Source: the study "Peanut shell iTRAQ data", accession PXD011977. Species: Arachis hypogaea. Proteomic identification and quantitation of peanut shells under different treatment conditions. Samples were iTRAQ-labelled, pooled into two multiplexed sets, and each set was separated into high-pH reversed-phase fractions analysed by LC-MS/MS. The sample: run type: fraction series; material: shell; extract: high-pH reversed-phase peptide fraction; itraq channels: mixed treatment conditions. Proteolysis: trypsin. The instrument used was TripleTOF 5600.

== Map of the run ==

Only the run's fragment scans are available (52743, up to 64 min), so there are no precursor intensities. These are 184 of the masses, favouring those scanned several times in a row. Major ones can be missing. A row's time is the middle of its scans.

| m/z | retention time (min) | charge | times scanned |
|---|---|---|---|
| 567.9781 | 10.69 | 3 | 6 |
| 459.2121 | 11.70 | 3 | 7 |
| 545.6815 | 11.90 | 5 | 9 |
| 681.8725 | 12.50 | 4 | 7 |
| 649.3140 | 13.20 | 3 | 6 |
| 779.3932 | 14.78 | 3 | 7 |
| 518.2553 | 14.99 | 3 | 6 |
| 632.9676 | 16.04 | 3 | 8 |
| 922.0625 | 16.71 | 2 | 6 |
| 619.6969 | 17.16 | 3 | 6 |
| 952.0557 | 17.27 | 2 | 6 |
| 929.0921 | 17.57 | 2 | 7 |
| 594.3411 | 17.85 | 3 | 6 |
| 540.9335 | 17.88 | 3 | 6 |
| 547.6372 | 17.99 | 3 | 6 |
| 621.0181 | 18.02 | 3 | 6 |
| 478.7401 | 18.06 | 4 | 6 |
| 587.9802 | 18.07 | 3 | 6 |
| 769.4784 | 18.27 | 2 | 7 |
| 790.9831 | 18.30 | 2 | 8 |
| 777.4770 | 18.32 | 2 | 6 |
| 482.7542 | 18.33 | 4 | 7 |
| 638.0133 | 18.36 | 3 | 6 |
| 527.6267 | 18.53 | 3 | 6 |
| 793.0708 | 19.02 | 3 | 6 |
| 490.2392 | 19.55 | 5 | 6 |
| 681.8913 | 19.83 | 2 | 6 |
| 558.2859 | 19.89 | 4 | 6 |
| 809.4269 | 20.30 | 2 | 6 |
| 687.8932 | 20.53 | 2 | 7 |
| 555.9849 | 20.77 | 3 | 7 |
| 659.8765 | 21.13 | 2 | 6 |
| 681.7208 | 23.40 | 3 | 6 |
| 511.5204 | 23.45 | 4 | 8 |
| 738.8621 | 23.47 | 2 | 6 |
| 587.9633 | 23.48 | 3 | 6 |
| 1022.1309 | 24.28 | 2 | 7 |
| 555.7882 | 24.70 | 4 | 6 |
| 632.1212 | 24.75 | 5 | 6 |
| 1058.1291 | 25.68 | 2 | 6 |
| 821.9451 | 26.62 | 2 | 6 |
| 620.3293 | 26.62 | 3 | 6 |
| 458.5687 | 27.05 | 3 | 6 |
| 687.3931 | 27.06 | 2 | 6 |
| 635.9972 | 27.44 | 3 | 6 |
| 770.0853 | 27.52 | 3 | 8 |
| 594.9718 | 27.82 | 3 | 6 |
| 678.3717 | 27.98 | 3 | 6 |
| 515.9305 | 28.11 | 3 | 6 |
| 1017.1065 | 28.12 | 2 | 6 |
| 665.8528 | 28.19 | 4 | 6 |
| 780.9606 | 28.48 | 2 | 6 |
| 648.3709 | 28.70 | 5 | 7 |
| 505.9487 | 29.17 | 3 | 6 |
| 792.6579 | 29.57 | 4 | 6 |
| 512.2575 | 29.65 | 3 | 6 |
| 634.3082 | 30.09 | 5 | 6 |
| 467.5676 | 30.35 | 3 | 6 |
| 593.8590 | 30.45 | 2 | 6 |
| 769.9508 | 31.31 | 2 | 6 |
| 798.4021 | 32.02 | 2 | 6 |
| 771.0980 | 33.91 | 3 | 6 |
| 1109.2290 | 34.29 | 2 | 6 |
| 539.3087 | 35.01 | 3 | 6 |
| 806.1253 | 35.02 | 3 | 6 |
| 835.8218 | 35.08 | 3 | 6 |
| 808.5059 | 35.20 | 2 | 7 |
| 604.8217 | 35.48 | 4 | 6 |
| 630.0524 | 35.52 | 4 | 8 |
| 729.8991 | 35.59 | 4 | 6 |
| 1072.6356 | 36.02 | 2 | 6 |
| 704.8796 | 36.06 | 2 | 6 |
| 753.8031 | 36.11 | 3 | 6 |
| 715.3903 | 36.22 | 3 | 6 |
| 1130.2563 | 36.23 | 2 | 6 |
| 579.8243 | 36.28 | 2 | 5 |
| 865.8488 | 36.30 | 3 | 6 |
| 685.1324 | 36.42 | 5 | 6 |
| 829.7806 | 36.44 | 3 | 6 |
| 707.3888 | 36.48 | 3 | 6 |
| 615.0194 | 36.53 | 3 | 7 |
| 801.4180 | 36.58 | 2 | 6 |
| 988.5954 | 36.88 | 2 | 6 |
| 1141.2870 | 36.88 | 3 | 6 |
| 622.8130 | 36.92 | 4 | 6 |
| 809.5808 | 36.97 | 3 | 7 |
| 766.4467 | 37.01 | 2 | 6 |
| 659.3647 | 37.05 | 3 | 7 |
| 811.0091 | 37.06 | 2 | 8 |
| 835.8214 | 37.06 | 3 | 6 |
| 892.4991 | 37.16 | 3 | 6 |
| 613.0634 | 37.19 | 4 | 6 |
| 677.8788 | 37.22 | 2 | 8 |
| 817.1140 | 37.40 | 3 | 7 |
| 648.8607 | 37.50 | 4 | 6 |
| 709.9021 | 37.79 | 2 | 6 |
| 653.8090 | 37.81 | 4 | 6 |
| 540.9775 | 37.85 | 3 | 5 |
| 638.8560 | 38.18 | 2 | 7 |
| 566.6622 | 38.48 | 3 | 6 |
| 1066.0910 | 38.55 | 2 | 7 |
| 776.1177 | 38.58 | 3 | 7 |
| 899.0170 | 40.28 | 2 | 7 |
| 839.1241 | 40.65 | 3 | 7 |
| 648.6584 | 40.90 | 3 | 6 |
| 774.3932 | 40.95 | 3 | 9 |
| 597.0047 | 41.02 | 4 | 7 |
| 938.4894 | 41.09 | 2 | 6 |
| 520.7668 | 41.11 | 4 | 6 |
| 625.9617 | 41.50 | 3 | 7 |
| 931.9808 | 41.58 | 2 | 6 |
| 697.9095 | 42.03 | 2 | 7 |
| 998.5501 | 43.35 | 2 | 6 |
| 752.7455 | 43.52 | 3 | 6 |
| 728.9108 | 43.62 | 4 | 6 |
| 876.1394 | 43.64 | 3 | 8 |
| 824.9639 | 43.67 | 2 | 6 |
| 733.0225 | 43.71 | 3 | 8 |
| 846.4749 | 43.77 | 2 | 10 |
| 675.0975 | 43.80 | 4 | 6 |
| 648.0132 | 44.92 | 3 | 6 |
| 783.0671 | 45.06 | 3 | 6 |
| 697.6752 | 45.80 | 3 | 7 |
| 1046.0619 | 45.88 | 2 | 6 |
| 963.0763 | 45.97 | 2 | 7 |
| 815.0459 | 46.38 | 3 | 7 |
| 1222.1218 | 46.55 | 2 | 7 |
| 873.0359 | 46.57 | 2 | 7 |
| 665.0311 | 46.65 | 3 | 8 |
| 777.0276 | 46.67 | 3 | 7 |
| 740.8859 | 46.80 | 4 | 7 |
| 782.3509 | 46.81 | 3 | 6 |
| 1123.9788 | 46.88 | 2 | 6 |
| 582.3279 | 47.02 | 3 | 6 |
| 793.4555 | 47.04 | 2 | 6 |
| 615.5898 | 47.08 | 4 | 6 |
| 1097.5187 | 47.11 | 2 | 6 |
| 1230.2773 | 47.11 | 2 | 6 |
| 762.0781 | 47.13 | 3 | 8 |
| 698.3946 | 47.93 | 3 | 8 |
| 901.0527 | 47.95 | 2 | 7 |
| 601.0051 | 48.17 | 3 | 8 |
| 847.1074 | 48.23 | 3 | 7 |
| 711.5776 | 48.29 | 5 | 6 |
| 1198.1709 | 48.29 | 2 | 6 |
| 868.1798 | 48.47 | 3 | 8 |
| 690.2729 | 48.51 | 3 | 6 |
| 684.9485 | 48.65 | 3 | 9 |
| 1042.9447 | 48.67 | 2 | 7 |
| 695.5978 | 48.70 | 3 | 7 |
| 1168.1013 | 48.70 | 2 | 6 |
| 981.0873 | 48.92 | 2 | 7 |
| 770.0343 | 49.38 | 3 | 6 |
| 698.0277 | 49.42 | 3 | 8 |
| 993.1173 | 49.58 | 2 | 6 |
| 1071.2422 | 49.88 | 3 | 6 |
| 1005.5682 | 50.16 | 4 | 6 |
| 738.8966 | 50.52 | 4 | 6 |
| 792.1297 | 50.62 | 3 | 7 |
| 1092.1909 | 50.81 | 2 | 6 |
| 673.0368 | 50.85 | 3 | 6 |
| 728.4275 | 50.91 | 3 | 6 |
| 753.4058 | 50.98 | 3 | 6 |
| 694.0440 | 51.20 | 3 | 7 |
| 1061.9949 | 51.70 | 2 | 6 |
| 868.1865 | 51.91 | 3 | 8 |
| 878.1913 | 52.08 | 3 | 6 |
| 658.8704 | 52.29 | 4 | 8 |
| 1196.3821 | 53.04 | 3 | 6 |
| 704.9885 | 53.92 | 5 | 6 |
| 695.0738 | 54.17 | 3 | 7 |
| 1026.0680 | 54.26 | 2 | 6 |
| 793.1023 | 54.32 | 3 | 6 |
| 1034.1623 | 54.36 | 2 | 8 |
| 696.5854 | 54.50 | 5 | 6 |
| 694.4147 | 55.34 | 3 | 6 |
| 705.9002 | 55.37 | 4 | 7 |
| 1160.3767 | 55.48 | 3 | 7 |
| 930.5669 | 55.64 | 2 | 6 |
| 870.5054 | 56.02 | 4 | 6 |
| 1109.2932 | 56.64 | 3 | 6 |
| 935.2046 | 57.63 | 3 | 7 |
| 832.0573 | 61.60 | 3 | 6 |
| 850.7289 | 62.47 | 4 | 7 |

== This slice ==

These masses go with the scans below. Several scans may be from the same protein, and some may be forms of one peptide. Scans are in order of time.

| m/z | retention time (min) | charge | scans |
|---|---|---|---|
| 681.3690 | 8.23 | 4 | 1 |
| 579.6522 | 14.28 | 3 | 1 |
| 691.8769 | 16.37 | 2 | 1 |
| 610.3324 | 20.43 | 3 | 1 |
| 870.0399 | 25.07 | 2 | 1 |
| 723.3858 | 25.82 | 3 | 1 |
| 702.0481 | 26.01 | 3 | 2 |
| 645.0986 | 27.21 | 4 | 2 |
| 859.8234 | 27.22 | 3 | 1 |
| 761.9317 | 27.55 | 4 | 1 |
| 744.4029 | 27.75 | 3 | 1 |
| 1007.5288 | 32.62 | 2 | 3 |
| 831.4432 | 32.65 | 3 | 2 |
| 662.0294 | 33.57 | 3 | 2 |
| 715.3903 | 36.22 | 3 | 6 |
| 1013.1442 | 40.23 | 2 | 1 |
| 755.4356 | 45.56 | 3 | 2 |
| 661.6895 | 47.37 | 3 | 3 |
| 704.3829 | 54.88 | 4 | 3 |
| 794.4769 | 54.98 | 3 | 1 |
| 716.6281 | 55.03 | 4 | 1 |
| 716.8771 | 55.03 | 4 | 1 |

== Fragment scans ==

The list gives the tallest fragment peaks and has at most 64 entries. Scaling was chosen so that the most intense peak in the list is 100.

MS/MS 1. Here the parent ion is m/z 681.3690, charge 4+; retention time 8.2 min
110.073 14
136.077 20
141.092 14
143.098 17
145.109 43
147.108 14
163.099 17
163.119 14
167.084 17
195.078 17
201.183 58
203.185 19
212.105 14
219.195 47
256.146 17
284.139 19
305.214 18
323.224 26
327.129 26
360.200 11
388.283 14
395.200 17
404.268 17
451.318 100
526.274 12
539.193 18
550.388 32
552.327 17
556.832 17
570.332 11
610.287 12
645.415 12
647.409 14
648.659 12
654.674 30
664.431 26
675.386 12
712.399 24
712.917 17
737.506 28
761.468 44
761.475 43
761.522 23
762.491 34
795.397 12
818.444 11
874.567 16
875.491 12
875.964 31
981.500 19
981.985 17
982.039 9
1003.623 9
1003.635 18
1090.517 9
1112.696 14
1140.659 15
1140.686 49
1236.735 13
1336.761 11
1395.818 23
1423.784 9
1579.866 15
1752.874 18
Interpreted peaks:
* 451.318 = y(1) +K[+304.2054]
* 550.388 = y(2) +V
* 664.431 = y(3) +N
* 761.475 = y(4) +P
* 737.506 = b(1) +[+304.2054]-K[+304.2054]
* 874.567 = b(2) +H
* 1003.623 = b(3) +E
* 1140.686 = b(4) +H
* 1423.784 = b(6) +PW
* 712.399 = b(6)^2
* 818.444 = b(8)^2 +PD
* 981.500 = b(11)^2 +NPD
* 654.674 = b(11)^3
* 647.409 = y(3)-NH3
* 327.129 = PDN internal
* 110.073 = imm. H
* 305.214 = tag ion
Sequence: [+304.2054]-K[+304.2054]HEHPWPDNPDPNVK[+304.2054] 0.99
Source protein: acetyl-CoA carboxytransferase (accA2, E6Y6R9)

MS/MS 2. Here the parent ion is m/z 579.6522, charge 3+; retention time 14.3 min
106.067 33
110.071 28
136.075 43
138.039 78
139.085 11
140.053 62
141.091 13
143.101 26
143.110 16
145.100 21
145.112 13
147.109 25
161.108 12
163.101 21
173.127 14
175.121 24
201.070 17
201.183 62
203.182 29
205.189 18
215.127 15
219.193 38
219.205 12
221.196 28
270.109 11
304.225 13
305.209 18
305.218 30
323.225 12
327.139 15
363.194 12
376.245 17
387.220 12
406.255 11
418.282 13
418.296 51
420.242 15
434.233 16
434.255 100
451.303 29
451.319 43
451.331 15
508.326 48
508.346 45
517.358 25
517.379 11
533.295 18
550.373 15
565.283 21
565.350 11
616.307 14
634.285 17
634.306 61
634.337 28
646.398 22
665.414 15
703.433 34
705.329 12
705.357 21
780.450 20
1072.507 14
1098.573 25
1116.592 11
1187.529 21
Interpreted peaks: none
Sequence: not identified

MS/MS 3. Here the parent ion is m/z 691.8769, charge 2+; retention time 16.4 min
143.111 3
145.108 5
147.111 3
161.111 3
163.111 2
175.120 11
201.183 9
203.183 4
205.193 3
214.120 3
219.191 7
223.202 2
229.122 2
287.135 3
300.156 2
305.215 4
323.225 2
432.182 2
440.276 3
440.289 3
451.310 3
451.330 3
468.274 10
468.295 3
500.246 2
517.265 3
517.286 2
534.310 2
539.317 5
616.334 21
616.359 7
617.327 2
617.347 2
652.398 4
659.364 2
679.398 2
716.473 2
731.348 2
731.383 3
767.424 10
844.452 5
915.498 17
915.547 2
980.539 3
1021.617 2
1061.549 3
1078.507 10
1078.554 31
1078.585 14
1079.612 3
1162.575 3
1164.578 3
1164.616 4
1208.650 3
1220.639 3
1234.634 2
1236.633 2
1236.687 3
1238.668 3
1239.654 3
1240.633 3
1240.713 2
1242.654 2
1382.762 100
Interpreted peaks:
* 175.120 = y(1) +R
* 517.265 = y(4) +NVE
* 616.334 = y(5) +V
* 844.452 = y(7) +LD
* 915.498 = y(8) +A
* 468.274 = b(1) +[+304.2054]-Y
* 539.317 = b(2) +A
* 652.398 = b(3) +L
* 767.424 = b(4) +D
* 980.539 = b(6) +VN
* 1079.612 = b(7) +V
* 1208.650 = b(8) +E
* 287.135 = y(2)-NH3
* 500.246 = y(4)-NH3
* 300.156 = y(5)-NH3^2
* 440.276 = a(1)
* 1382.762 = precursor
* 305.215 = tag ion
Sequence: [+304.2054]-YALDVNVER 0.99
Source protein: non-specific serine/threonine protein kinase (Ahy_A09g041888, A0A445BE42)

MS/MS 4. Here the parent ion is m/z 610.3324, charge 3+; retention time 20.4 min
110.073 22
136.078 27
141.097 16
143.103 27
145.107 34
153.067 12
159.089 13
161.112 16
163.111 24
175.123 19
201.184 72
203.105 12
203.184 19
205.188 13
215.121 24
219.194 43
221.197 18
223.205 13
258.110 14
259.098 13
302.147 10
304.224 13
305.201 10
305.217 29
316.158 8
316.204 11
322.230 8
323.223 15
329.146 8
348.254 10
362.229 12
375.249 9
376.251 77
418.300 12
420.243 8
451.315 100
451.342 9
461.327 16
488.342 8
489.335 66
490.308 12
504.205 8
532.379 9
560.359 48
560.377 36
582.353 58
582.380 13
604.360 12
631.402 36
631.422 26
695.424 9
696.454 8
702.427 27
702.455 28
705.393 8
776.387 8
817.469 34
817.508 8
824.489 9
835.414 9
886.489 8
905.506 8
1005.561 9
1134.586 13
Interpreted peaks:
* 451.315 = y(1) +K[+304.2054]
* 582.353 = y(2) +M
* 824.489 = y(4) +EI
* 376.251 = b(1) +[+304.2054]-A
* 489.335 = b(2) +L
* 560.377 = b(3) +A
* 631.402 = b(4) +A
* 702.455 = b(5) +A
* 817.469 = b(6) +D
* 1005.561 = b(8) +ST
* 1134.586 = b(9) +E
* 886.489 = b(7)-H2O
* 348.254 = a(1)
* 532.379 = a(3)
* 258.110 = AAD internal
* 329.146 = AAAD internal
Sequence: [+304.2054]-ALAAADSTEIMK[+304.2054] 0.99
Source protein: Uncharacterized protein (Ahy_Scaffold1g107231, A0A444WUZ7)

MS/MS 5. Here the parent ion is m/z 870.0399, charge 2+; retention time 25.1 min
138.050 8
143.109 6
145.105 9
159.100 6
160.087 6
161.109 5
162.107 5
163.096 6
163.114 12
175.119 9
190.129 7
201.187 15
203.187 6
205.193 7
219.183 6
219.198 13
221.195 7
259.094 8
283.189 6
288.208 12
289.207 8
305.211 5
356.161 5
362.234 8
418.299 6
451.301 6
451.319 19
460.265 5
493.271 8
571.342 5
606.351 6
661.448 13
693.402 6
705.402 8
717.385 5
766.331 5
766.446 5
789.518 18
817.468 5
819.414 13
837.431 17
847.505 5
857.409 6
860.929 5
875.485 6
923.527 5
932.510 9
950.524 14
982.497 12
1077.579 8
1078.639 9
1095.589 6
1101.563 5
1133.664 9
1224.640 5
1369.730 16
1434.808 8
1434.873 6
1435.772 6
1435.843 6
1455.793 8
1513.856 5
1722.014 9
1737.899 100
Interpreted peaks:
* 451.319 = y(1) +K[+304.2054]
* 789.518 = y(5)
* 1133.664 = y(9)
* 362.234 = b(1) +[+304.2054]-G
* 493.271 = b(2) +M
* 606.351 = b(3) +L
* 693.402 = b(4) +S
* 837.431 = b(6) +GS
* 950.524 = b(7) +I
* 932.510 = b(7)-H2O
* 305.211 = tag ion
Sequence: [+304.2054]-GMLSGSIPGALK[+304.2054] 0.99
Source protein: Nuclear pore complex protein (Ahy_A09g042844, A0A445BGY9)

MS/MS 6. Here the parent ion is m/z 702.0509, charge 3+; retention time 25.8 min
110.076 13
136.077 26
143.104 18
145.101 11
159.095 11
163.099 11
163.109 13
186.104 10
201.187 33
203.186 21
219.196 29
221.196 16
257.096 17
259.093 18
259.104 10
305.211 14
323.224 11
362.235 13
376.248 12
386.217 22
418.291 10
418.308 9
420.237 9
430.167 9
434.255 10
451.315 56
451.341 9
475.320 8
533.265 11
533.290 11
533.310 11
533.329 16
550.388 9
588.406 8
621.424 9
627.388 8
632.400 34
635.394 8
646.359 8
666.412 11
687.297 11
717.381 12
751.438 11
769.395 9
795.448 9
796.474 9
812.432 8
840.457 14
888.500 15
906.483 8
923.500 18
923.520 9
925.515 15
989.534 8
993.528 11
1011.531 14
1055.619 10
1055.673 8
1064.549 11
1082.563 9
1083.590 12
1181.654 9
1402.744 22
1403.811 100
Interpreted peaks:
* 451.315 = y(1) +K[+304.2054]
* 550.388 = y(2) +V
* 923.520 = y(6)
* 418.291 = b(1) +[+304.2054]-L
* 533.329 = b(2) +D
* 632.400 = b(3) +V
* 795.448 = b(4) +Y
* 1011.531 = b(6) +ES
* 1082.563 = b(7) +A
* 1181.654 = b(8) +V
* 906.483 = b(5)-H2O
* 993.528 = b(6)-H2O
* 1064.549 = b(7)-H2O
* 136.077 = imm. Y
* 305.211 = tag ion
Sequence: [+304.2054]-LDVYESAVGDSNVK[+304.2054] 0.99
Source protein: Signal recognition particle subunit SRP68 (Ahy_B08g089044, A0A444XXH6)

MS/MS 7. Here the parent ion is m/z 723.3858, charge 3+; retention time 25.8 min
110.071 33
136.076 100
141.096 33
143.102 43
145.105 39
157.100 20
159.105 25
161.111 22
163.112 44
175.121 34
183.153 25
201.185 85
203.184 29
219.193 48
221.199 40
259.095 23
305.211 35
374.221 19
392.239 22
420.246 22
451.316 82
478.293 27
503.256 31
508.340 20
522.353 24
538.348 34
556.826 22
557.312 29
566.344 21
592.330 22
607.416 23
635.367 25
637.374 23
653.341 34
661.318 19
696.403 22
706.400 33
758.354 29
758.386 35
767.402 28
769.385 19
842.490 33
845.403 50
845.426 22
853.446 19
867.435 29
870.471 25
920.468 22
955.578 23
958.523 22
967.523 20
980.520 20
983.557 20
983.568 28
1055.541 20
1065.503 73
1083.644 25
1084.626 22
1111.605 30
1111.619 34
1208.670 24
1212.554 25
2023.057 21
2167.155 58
Interpreted peaks:
* 451.316 = y(1) +K[+304.2054]
* 508.340 = y(2) +G
* 607.416 = y(3) +V
* 767.402 = y(11)^2
* 845.426 = y(13)^2 +GV
* 392.239 = b(1) +[+304.2054]-S
* 635.367 = b(4) +SGV
* 706.400 = b(5) +A
* 1065.503 = b(8) +EDD
* 1212.554 = b(9) +F
* 420.246 = y(5)-H2O^2
* 758.386 = y(11)-H2O^2
* 136.076 = imm. Y
* 305.211 = tag ion
Sequence: [+304.2054]-SSGVAEDDFVSYVGK[+304.2054] 0.99
Source protein: Hcy-binding domain-containing protein (Ahy_A09g042377, A0A445BFN9)
Another precursor seems to contribute: [+304.2054]-DRFFLQPLSPSEAAQR/3 at m/z 722.72, with b(4) 870.471, b(5) 983.557, y(10) 1055.541, b(6) 1111.619, b(7) 1208.670

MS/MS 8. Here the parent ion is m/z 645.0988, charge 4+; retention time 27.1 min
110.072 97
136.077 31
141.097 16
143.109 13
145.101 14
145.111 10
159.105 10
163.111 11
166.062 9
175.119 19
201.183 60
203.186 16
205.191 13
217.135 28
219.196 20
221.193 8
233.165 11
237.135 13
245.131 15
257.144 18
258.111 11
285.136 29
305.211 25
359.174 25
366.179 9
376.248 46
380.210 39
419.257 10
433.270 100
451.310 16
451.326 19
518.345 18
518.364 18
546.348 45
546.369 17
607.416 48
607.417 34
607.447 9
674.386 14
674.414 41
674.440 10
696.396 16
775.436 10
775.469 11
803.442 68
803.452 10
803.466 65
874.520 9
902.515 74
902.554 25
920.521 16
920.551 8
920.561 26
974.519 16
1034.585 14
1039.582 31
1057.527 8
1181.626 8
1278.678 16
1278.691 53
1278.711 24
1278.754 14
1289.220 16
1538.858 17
Interpreted peaks:
* 175.119 = y(1) +R
* 607.417 = y(2) +K[+304.2054]
* 920.551 = y(5) +PTD
* 1034.585 = y(6) +N
* 1278.711 = y(8) +PF
* 696.396 = y(9)^2 +L
* 1538.858 = y(10) +F
* 376.248 = b(1) +[+304.2054]-A
* 433.270 = b(2) +G
* 546.348 = b(3) +I
* 674.414 = b(4) +Q
* 803.452 = b(5) +E
* 902.515 = b(6) +V
* 1039.582 = b(7) +H
* 518.364 = a(3)
* 1289.220 = precursor^2
* 366.179 = EVH internal
* 110.072 = imm. H
* 305.211 = tag ion
Sequence: [+304.2054]-AGIQEVHFLPFNPTDK[+304.2054]R 0.99
Source protein: Plasma membrane ATPase (Ahy_B01g057026, A0A445B027)

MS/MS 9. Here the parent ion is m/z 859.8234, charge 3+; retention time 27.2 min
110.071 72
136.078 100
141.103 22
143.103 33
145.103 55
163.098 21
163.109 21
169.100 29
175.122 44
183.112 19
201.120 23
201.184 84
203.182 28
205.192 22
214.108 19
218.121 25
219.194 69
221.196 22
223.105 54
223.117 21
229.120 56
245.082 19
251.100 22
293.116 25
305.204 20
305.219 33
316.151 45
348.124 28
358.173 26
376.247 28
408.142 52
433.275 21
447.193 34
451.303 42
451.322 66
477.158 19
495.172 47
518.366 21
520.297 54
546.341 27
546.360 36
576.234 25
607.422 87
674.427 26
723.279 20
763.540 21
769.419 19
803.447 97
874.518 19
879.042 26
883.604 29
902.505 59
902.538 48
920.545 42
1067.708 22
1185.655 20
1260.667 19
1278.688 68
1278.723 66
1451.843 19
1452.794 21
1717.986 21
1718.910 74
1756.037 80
Same neutral mass as scan 8, at another charge and at about the same time. Recurring here: that scan's b(2), b(3), b(4), b(5), y(1), y(2), y(5) and y(8).
Interpreted peaks:
* 175.122 = y(1) +R
* 607.422 = y(2) +K[+304.2054]
* 920.545 = y(5) +PTD
* 1278.723 = y(8) +PFN
* 376.247 = b(1) +[+304.2054]-A
* 433.275 = b(2) +G
* 546.360 = b(3) +I
* 674.427 = b(4) +Q
* 803.447 = b(5) +E
* 902.538 = b(6) +V
* 520.297 = b(7)^2 +H
* 518.366 = a(3)
* 110.071 = imm. H
Sequence: [+304.2054]-AGIQEVHFLPFNPTDK[+304.2054]R 0.99
Source protein: Plasma membrane ATPase (Ahy_B01g057026, A0A445B027)

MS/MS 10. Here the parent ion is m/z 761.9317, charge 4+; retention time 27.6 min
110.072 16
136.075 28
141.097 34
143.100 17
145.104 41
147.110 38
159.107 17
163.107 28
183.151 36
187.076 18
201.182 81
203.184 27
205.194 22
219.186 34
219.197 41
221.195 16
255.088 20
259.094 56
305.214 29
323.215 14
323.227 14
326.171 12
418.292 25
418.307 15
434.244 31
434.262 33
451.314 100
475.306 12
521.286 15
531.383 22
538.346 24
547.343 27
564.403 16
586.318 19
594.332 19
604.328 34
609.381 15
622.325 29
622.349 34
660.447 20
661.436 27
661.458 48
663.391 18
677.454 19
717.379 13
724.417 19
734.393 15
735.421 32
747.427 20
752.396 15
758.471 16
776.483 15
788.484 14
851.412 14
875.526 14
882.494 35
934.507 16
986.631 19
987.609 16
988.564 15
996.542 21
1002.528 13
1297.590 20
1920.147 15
Interpreted peaks:
* 451.314 = y(1) +K[+304.2054]
* 564.403 = y(2) +I
* 661.458 = y(3) +P
* 776.483 = y(4) +D
* 986.631 = y(6) +PI
* 1920.147 = y(12)
* 434.262 = b(1) +[+304.2054]-E
* 622.325 = b(3) +TS
* 735.421 = b(4) +L
* 882.494 = b(5) +F
* 996.542 = b(7) +GG
* 758.471 = y(4)-H2O
* 604.328 = b(3)-H2O
* 594.332 = a(3)
* 326.171 = PID internal
* 305.214 = tag ion
Sequence: [+304.2054]-ETSLFGGEGDVTEK[+304.2054]PIDPIK[+304.2054] 0.99
Source protein: TOG domain-containing protein (Ahy_B06g081942, A0A444YMG4)

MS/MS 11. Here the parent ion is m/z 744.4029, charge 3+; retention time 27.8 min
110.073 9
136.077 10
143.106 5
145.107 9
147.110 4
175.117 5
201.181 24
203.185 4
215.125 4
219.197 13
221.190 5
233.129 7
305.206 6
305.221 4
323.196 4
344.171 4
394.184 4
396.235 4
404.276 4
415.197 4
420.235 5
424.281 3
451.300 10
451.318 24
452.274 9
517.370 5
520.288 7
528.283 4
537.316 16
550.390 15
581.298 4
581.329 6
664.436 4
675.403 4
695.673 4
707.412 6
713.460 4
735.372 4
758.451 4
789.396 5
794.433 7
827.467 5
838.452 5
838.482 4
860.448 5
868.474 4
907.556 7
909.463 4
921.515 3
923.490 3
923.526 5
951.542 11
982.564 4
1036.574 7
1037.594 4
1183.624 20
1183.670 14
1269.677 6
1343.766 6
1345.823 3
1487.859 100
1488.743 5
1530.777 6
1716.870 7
Interpreted peaks: none
Sequence: no confident match

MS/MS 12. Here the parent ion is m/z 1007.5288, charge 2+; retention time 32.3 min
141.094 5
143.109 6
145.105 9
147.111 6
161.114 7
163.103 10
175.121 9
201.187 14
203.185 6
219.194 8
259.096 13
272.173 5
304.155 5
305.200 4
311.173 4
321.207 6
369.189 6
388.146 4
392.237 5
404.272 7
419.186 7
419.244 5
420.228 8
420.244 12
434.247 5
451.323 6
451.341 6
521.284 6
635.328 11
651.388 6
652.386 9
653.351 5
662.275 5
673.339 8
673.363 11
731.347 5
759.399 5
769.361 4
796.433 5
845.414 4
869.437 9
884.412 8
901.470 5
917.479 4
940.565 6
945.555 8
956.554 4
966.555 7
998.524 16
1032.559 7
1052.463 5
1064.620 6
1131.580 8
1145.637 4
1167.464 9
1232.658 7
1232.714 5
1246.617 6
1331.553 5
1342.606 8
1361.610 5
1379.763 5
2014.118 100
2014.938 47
Interpreted peaks:
* 175.121 = y(1) +R
* 272.173 = y(2) +P
* 945.555 = y(9)
* 1032.559 = y(10) +S
* 1145.637 = y(11) +L
* 1379.763 = y(13) +FS
* 392.237 = b(1) +[+304.2054]-S
* 521.284 = b(2) +E
* 635.328 = b(3) +N
* 869.437 = b(5) +FS
* 998.524 = precursor-H2O^2
Sequence: [+304.2054]-SENFSLSSSVTSIVPR 0.90
Source protein: Nuclear pore complex protein (Ahy_A09g042844, A0A445BGY9)

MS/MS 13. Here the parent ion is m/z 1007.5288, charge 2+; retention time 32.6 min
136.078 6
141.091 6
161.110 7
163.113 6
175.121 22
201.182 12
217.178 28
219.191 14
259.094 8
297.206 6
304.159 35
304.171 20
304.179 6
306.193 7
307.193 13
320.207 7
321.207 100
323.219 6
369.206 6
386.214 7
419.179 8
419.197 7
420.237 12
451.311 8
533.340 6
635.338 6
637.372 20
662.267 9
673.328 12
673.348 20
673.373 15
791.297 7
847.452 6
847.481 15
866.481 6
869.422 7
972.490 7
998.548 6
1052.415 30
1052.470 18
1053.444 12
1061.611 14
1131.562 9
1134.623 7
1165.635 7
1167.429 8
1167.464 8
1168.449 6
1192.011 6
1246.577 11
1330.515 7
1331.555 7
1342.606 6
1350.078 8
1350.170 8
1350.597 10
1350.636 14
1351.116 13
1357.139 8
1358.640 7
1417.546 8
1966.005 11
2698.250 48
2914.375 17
The same precursor as scan 12 and at about the same time. The peaks in common include that scan's b(3), b(5) and y(1).
Interpreted peaks:
* 175.121 = y(1) +R
* 635.338 = b(3) +[+304.2054]-SEN
* 869.422 = b(5) +FS
* 998.548 = precursor-H2O^2
Sequence: [+304.2054]-SENFSLSSSVTSIVPR 0.60 / another sequence or form 0.40
Source protein: Nuclear pore complex protein (Ahy_A09g042844, A0A445BGY9), if the peptide is right

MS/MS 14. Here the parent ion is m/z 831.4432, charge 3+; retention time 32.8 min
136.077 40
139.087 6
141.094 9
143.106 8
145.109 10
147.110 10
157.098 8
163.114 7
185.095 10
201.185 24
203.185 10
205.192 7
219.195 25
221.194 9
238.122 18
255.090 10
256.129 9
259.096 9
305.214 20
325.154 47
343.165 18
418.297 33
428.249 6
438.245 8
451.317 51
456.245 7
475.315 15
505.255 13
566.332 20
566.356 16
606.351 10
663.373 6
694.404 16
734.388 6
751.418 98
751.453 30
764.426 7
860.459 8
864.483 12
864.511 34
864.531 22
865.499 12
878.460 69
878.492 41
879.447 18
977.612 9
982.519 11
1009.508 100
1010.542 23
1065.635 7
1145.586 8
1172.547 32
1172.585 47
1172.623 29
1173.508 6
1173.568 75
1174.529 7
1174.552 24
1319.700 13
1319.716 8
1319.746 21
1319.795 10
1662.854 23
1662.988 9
Interpreted peaks:
* 451.317 = y(1) +K[+304.2054]
* 566.356 = y(2) +D
* 694.404 = y(3) +Q
* 751.418 = y(4) +G
* 864.511 = y(5) +L
* 977.612 = y(6) +L
* 1319.746 = y(10)
* 418.297 = b(1) +[+304.2054]-L
* 475.315 = b(2) +G
* 606.351 = b(3) +M
* 663.373 = b(4) +G
* 764.426 = b(5) +T
* 878.460 = b(6) +N
* 1009.508 = b(7) +M
* 1172.585 = b(8) +Y
* 734.388 = y(4)-NH3
* 860.459 = b(6)-H2O
* 456.245 = PSSAL internal
* 136.077 = imm. Y
* 305.214 = tag ion
Sequence: [+304.2054]-LGMGTNMYPSSALLGQDK[+304.2054] selected as M+1 0.70 / [+304.2054]-LGMGTNMYPSASLLGQDK[+304.2054] selected as M+1 0.30
More than one peptide fits the precursor and some of the fragments.
Source protein: Plasma membrane ATPase (Ahy_B01g057026, A0A445B027), if the peptide is right

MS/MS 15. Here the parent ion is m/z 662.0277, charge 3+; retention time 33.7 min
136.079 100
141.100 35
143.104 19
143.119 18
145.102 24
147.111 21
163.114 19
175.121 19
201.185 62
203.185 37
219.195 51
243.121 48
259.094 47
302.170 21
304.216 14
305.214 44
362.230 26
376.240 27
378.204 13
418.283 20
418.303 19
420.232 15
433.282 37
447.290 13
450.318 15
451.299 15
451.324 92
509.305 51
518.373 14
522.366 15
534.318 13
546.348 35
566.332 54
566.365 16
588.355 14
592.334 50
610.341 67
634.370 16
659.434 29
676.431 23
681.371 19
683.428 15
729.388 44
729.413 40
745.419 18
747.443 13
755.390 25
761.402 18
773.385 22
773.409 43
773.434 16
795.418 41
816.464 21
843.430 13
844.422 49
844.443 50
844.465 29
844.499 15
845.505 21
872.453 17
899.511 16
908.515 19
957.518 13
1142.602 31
Interpreted peaks:
* 451.324 = y(1) +K[+304.2054]
* 566.332 = y(2) +D
* 729.413 = y(3) +Y
* 899.511 = y(5) +GI
* 362.230 = b(1) +[+304.2054]-G
* 509.305 = b(2) +F
* 610.341 = b(3) +T
* 773.409 = b(4) +Y
* 844.443 = b(5) +A
* 957.518 = b(6) +L
* 1142.602 = b(8) +QG
* 729.388 = y(10)-H2O^2
* 592.334 = b(3)-H2O
* 755.390 = b(4)-H2O
* 136.079 = imm. Y
Sequence: [+304.2054]-GFTYALQGIYDK[+304.2054] 0.99
Source protein: glucan endo-1,3-beta-D-glucosidase (Ahy_A04g017529, A0A445DBB9)

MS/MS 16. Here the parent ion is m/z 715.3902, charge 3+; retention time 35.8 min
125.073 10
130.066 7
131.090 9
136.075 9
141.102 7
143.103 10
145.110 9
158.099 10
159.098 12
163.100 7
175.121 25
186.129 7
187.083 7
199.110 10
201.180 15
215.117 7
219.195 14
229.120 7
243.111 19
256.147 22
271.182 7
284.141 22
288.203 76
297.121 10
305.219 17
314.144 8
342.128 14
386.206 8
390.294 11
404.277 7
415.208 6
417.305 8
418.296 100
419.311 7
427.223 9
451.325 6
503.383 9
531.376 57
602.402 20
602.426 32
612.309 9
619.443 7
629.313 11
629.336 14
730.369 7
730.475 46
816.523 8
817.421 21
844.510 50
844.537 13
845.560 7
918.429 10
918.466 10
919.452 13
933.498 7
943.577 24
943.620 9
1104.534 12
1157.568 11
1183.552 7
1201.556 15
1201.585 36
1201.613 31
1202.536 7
Interpreted peaks:
* 175.121 = y(1) +R
* 288.203 = y(2) +I
* 629.336 = y(5) +PED
* 730.369 = y(6) +T
* 918.466 = y(8) +TS
* 1104.534 = y(9) +W
* 1201.585 = y(10) +P
* 418.296 = b(1) +[+304.2054]-L
* 531.376 = b(2) +L
* 602.426 = b(3) +A
* 730.475 = b(4) +Q
* 844.510 = b(5) +N
* 943.577 = b(6) +V
* 386.206 = y(3)-NH3
* 612.309 = y(5)-NH3
* 1183.552 = y(10)-H2O
* 390.294 = a(1)
* 503.383 = a(2)
* 816.523 = a(5)
* 199.110 = TP internal
* 229.120 = DI internal
* 243.111 = QN internal
* 284.141 = PW internal
* 314.144 = AQN internal
* 342.128 = PED internal
Sequence: [+304.2054]-LLAQNVPWTSTPEDIR 0.99
Source protein: RRM domain-containing protein (Ahy_A08g038465, A0A445BTI0)

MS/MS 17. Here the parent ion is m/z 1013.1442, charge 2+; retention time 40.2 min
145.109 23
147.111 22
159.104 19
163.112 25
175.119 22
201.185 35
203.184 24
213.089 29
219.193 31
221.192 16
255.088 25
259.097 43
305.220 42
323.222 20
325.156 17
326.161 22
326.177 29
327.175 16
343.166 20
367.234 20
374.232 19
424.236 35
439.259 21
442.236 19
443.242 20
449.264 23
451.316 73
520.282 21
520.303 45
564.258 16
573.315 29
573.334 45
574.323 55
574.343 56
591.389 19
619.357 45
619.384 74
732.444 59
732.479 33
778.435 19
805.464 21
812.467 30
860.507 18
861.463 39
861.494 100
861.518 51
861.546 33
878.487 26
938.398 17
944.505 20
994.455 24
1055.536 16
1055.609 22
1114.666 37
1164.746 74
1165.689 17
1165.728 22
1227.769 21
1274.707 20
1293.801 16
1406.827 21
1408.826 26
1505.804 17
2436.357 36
Interpreted peaks:
* 451.316 = y(1) +K[+304.2054]
* 1164.746 = y(5)
* 1293.801 = y(6) +E
* 520.303 = b(2) +[+304.2054]-QS
* 619.384 = b(3) +V
* 732.444 = b(4) +I
* 861.494 = b(5) +E
* 1055.609 = b(7) +PP
Sequence: [+304.2054]-QSVIEPPK[+304.2054]SK[+304.2054] 0.70 / another sequence or form 0.30
Source protein: Uncharacterized protein (Ahy_A09g041786, A0A445BDS5), if the peptide is right

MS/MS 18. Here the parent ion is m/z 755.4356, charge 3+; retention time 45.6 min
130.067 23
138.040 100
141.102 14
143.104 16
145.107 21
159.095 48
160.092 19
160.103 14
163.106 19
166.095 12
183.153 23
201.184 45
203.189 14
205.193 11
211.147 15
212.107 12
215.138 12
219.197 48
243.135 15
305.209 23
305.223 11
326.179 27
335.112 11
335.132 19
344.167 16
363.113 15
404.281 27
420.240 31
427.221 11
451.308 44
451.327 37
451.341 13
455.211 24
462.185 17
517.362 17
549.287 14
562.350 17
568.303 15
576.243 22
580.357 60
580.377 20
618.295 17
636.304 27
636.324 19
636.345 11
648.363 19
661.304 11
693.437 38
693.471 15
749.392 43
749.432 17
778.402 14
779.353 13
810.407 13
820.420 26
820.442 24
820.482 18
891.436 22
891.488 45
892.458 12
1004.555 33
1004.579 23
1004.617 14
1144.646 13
Interpreted peaks:
* 451.327 = y(1) +K[+304.2054]
* 580.357 = y(2) +E
* 693.437 = y(3) +I
* 420.240 = b(1) +[+304.2054]-D
* 549.287 = b(2) +E
* 636.324 = b(3) +S
* 749.392 = b(4) +I
* 820.442 = b(5) +A
* 891.488 = b(6) +A
* 1004.555 = b(7) +L
* 562.350 = y(2)-H2O
* 618.295 = b(3)-H2O
* 749.432 = precursor-H2O^3
* 568.303 = PIDEL internal
Sequence: [+304.2054]-DESIAALPIDELIEK[+304.2054] 0.99
Source protein: Plasma membrane ATPase (Ahy_B01g057026, A0A445B027)

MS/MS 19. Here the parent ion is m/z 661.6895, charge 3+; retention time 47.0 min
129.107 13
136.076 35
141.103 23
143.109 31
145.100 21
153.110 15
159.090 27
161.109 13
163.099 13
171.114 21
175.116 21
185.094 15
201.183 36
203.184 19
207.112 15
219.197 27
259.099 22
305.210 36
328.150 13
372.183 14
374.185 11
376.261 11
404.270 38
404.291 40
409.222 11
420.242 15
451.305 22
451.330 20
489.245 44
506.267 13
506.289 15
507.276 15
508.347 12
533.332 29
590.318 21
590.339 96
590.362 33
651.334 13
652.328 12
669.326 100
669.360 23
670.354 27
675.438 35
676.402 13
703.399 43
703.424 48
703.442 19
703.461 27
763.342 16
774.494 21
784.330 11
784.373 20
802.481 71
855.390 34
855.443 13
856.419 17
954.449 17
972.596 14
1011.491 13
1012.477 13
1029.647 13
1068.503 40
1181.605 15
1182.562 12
Interpreted peaks:
* 175.116 = y(1) +R
* 409.222 = y(3) +SF
* 506.267 = y(4) +P
* 669.326 = y(5) +Y
* 784.373 = y(6) +D
* 855.390 = y(7) +A
* 954.449 = y(8) +V
* 1011.491 = y(9) +G
* 1068.503 = y(10) +G
* 1181.605 = y(11) +L
* 404.270 = b(1) +[+304.2054]-V
* 533.332 = b(2) +E
* 590.339 = b(3) +G
* 703.424 = b(4) +L
* 802.481 = b(5) +V
* 972.596 = b(7) +LG
* 489.245 = y(4)-NH3
* 651.334 = y(5)-H2O
* 774.494 = a(5)
* 136.076 = imm. Y
* 305.210 = tag ion
Sequence: [+304.2054]-VEGLVLGGVADYPSFR 0.99
Source protein: TOG domain-containing protein (Ahy_B06g081942, A0A444YMG4)

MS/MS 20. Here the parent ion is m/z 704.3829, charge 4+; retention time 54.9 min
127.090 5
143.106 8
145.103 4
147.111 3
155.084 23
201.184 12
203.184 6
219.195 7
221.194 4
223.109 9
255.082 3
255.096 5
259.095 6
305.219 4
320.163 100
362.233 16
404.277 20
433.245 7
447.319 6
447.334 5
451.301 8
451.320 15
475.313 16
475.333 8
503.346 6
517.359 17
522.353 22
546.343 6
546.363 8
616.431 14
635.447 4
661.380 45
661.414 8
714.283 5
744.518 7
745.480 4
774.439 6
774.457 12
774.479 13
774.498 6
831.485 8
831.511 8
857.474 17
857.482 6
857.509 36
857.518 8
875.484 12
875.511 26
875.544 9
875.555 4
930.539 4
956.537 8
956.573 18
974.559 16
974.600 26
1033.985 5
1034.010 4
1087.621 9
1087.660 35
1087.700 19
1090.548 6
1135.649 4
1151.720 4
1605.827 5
Interpreted peaks:
* 451.320 = y(1) +K[+304.2054]
* 635.447 = y(3) +AL
* 661.380 = b(4)
* 774.457 = b(5) +L
Sequence: [+304.2054]-AGDILSELGFTDDEVISIALK[+304.2054] 0.60 / [+304.2054]-VLVMLEEYC[+57.0215]NAHETARAAK[+304.2054] selected as M+1 0.15 / another sequence or form 0.25
More than one peptide fits the precursor and some of the fragments.
Source protein: Myb/SANT-like domain-containing protein (DS421_19g643440, A0A6B9V4I8), if the peptide is right

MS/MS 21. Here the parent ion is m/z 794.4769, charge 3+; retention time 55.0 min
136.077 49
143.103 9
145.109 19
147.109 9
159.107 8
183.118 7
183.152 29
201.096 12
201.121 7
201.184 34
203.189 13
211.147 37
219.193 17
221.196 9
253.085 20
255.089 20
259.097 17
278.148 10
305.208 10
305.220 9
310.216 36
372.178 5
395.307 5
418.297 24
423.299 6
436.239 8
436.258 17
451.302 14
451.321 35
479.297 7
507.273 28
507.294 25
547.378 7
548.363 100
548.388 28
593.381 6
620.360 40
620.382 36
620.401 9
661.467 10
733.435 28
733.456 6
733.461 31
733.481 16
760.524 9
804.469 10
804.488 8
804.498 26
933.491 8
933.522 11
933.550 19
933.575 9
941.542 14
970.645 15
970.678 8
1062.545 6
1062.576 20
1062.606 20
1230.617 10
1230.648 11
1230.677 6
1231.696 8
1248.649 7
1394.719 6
Interpreted peaks:
* 451.321 = y(1) +K[+304.2054]
* 548.363 = y(2) +P
* 661.467 = y(3) +I
* 760.524 = y(4) +V
* 970.645 = y(6) +PI
* 436.258 = b(1) +[+304.2054]-M
* 507.294 = b(2) +A
* 620.382 = b(3) +L
* 733.456 = b(4) +I
* 804.498 = b(5) +A
* 933.550 = b(6) +E
* 1062.576 = b(7) +E
* 1230.677 = b(9)-H2O
* 479.297 = a(2)
* 310.216 = PIV internal
* 423.299 = PIVI internal
* 136.077 = imm. Y
Sequence: [+304.2054]-MALIAEEVSYPIVIPK[+304.2054] 0.99
Source protein: glucan endo-1,3-beta-D-glucosidase (Ahy_A04g017529, A0A445DBB9)

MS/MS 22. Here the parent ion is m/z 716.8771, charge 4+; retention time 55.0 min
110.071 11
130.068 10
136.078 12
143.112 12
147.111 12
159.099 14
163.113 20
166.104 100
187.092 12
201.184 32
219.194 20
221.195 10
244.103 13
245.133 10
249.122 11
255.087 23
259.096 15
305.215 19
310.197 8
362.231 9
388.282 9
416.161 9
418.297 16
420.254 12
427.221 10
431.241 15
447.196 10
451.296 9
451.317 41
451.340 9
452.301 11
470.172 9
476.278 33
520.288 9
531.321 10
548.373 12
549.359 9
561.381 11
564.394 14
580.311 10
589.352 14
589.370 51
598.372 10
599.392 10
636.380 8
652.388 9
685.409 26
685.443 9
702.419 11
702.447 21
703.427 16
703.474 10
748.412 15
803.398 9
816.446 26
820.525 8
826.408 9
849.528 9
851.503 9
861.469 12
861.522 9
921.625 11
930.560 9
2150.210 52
Interpreted peaks:
* 451.317 = y(1) +K[+304.2054]
* 598.372 = y(2) +F
* 685.409 = y(3) +S
* 816.446 = y(4) +M
* 362.231 = b(1) +[+304.2054]-G
* 476.278 = b(2) +N
* 589.352 = b(3) +L
* 702.447 = b(4) +L
* 849.528 = b(5) +F
Sequence: [+304.2054]-GNLLFEQDQNWDVALMSFK[+304.2054] selected as M+1 0.55 / [+304.2054]-GNLLFEQDQN[+0.9840]WDVALMSFK[+304.2054] 0.20 / [+304.2054]-GNLLFEQ[+0.9840]DQNWDVALMSFK[+304.2054] 0.05 / [+304.2054]-GNLLFEQDQ[+0.9840]NWDVALMSFK[+304.2054] 0.05
The 1 Da shift has two readings: isotope or deamidation.
Source protein: Signal recognition particle subunit SRP68 (Ahy_B08g089044, A0A444XXH6)

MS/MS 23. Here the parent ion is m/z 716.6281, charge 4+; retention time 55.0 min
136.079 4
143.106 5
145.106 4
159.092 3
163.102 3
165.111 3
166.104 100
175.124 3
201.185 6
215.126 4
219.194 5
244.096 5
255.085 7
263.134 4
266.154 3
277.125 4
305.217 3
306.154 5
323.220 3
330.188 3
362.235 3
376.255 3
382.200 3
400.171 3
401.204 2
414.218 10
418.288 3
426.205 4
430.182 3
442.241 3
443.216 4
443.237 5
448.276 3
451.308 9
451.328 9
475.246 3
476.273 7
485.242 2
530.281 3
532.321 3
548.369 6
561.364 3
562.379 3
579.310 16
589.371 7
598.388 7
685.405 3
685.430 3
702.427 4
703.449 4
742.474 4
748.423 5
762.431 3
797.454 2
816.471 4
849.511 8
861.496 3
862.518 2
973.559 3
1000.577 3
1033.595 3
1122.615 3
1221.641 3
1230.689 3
Interpreted peaks:
* 598.388 = y(2) +FK[+304.2054]
* 685.430 = y(3) +S
* 816.471 = y(4) +M
* 1000.577 = y(6) +AL
* 362.235 = b(1) +[+304.2054]-G
* 476.273 = b(2) +N
* 589.371 = b(3) +L
* 849.511 = b(5) +LF
* 1221.641 = b(8) +EQD
* 448.276 = a(2)
* 561.364 = a(3)
* 159.092 = imm. W
Sequence: [+304.2054]-GNLLFEQDQNWDVALMSFK[+304.2054] 0.90
Source protein: Signal recognition particle subunit SRP68 (Ahy_B08g089044, A0A444XXH6)

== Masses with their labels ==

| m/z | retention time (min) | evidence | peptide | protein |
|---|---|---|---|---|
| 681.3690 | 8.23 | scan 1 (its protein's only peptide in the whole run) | [+304.2054]-K[+304.2054]HEHPWPDNPDPNVK[+304.2054] | accA2 (rests on one peptide) |
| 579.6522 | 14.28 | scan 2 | unknown | - |
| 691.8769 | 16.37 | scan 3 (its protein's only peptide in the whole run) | [+304.2054]-YALDVNVER | non-specific serine/threonine protein kinase (A0A445BE42) (rests on one peptide) |
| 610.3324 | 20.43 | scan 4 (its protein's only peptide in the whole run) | [+304.2054]-ALAAADSTEIMK[+304.2054] | Uncharacterized protein (A0A444WUZ7) (rests on one peptide) |
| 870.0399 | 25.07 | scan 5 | [+304.2054]-GMLSGSIPGALK[+304.2054] | Nuclear pore complex protein (A0A445BGY9) |
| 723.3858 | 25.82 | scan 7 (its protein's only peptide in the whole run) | [+304.2054]-SSGVAEDDFVSYVGK[+304.2054] | Hcy-binding domain-containing protein (A0A445BFN9) (rests on one peptide) |
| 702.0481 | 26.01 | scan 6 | [+304.2054]-LDVYESAVGDSNVK[+304.2054] | Signal recognition particle subunit SRP68 (A0A444XXH6) |
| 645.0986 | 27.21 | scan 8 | [+304.2054]-AGIQEVHFLPFNPTDK[+304.2054]R | Plasma membrane ATPase (A0A445B027) |
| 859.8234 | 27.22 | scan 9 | [+304.2054]-AGIQEVHFLPFNPTDK[+304.2054]R | Plasma membrane ATPase (A0A445B027) |
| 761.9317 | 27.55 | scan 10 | [+304.2054]-ETSLFGGEGDVTEK[+304.2054]PIDPIK[+304.2054] | TOG domain-containing protein (A0A444YMG4) |
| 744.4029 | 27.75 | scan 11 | unknown | - |
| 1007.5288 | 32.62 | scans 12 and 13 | [+304.2054]-SENFSLSSSVTSIVPR | Nuclear pore complex protein (A0A445BGY9) |
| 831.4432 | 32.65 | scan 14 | [+304.2054]-LGMGTNMYPSSALLGQDK[+304.2054] selected as M+1 (uncertain) | Plasma membrane ATPase (A0A445B027), if the peptide is right |
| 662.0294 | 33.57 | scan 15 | [+304.2054]-GFTYALQGIYDK[+304.2054] | glucan endo-1,3-beta-D-glucosidase (A0A445DBB9) |
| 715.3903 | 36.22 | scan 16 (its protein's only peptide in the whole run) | [+304.2054]-LLAQNVPWTSTPEDIR | RRM domain-containing protein (A0A445BTI0) (rests on one peptide) |
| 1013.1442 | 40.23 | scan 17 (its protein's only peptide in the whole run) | [+304.2054]-QSVIEPPK[+304.2054]SK[+304.2054] (uncertain) | Uncharacterized protein (A0A445BDS5), if the peptide is right (rests on one peptide) |
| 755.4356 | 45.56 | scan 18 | [+304.2054]-DESIAALPIDELIEK[+304.2054] | Plasma membrane ATPase (A0A445B027) |
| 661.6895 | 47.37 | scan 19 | [+304.2054]-VEGLVLGGVADYPSFR | TOG domain-containing protein (A0A444YMG4) |
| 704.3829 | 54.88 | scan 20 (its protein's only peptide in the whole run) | [+304.2054]-AGDILSELGFTDDEVISIALK[+304.2054] (uncertain) | Myb/SANT-like domain-containing protein (A0A6B9V4I8), if the peptide is right (rests on one peptide) |
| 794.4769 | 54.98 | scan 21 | [+304.2054]-MALIAEEVSYPIVIPK[+304.2054] | glucan endo-1,3-beta-D-glucosidase (A0A445DBB9) |
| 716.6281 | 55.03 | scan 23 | [+304.2054]-GNLLFEQDQNWDVALMSFK[+304.2054] | Signal recognition particle subunit SRP68 (A0A444XXH6) |
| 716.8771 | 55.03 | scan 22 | [+304.2054]-GNLLFEQDQNWDVALMSFK[+304.2054] selected as M+1 (uncertain) | Signal recognition particle subunit SRP68 (A0A444XXH6) |

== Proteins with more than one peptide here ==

- Scans 5 and 12: 2 peptides of Nuclear pore complex protein (Ahy_A09g042844, A0A445BGY9). These scans cover residues 281-296 and 358-369 of its 1372 residues. Scan 13 may belong here too.
- Scans 6, 22 and 23: 2 peptides of Signal recognition particle subunit SRP68 (Ahy_B08g089044, A0A444XXH6). These scans cover residues 163-181 and 536-549 of its 600 residues.
- Scans 8, 9 and 18: 2 peptides of Plasma membrane ATPase (Ahy_B01g057026, A0A445B027). These scans cover residues 394-410 and 547-561 of its 956 residues. Scan 14 may belong here too.
- Scans 10 and 19: 2 peptides of TOG domain-containing protein (Ahy_B06g081942, A0A444YMG4). These scans cover residues 317-336 and 370-385 of its 1474 residues.
- Scans 15 and 21: 2 peptides of glucan endo-1,3-beta-D-glucosidase (Ahy_A04g017529, A0A445DBB9). These scans cover residues 355-370 and 627-638 of its 667 residues.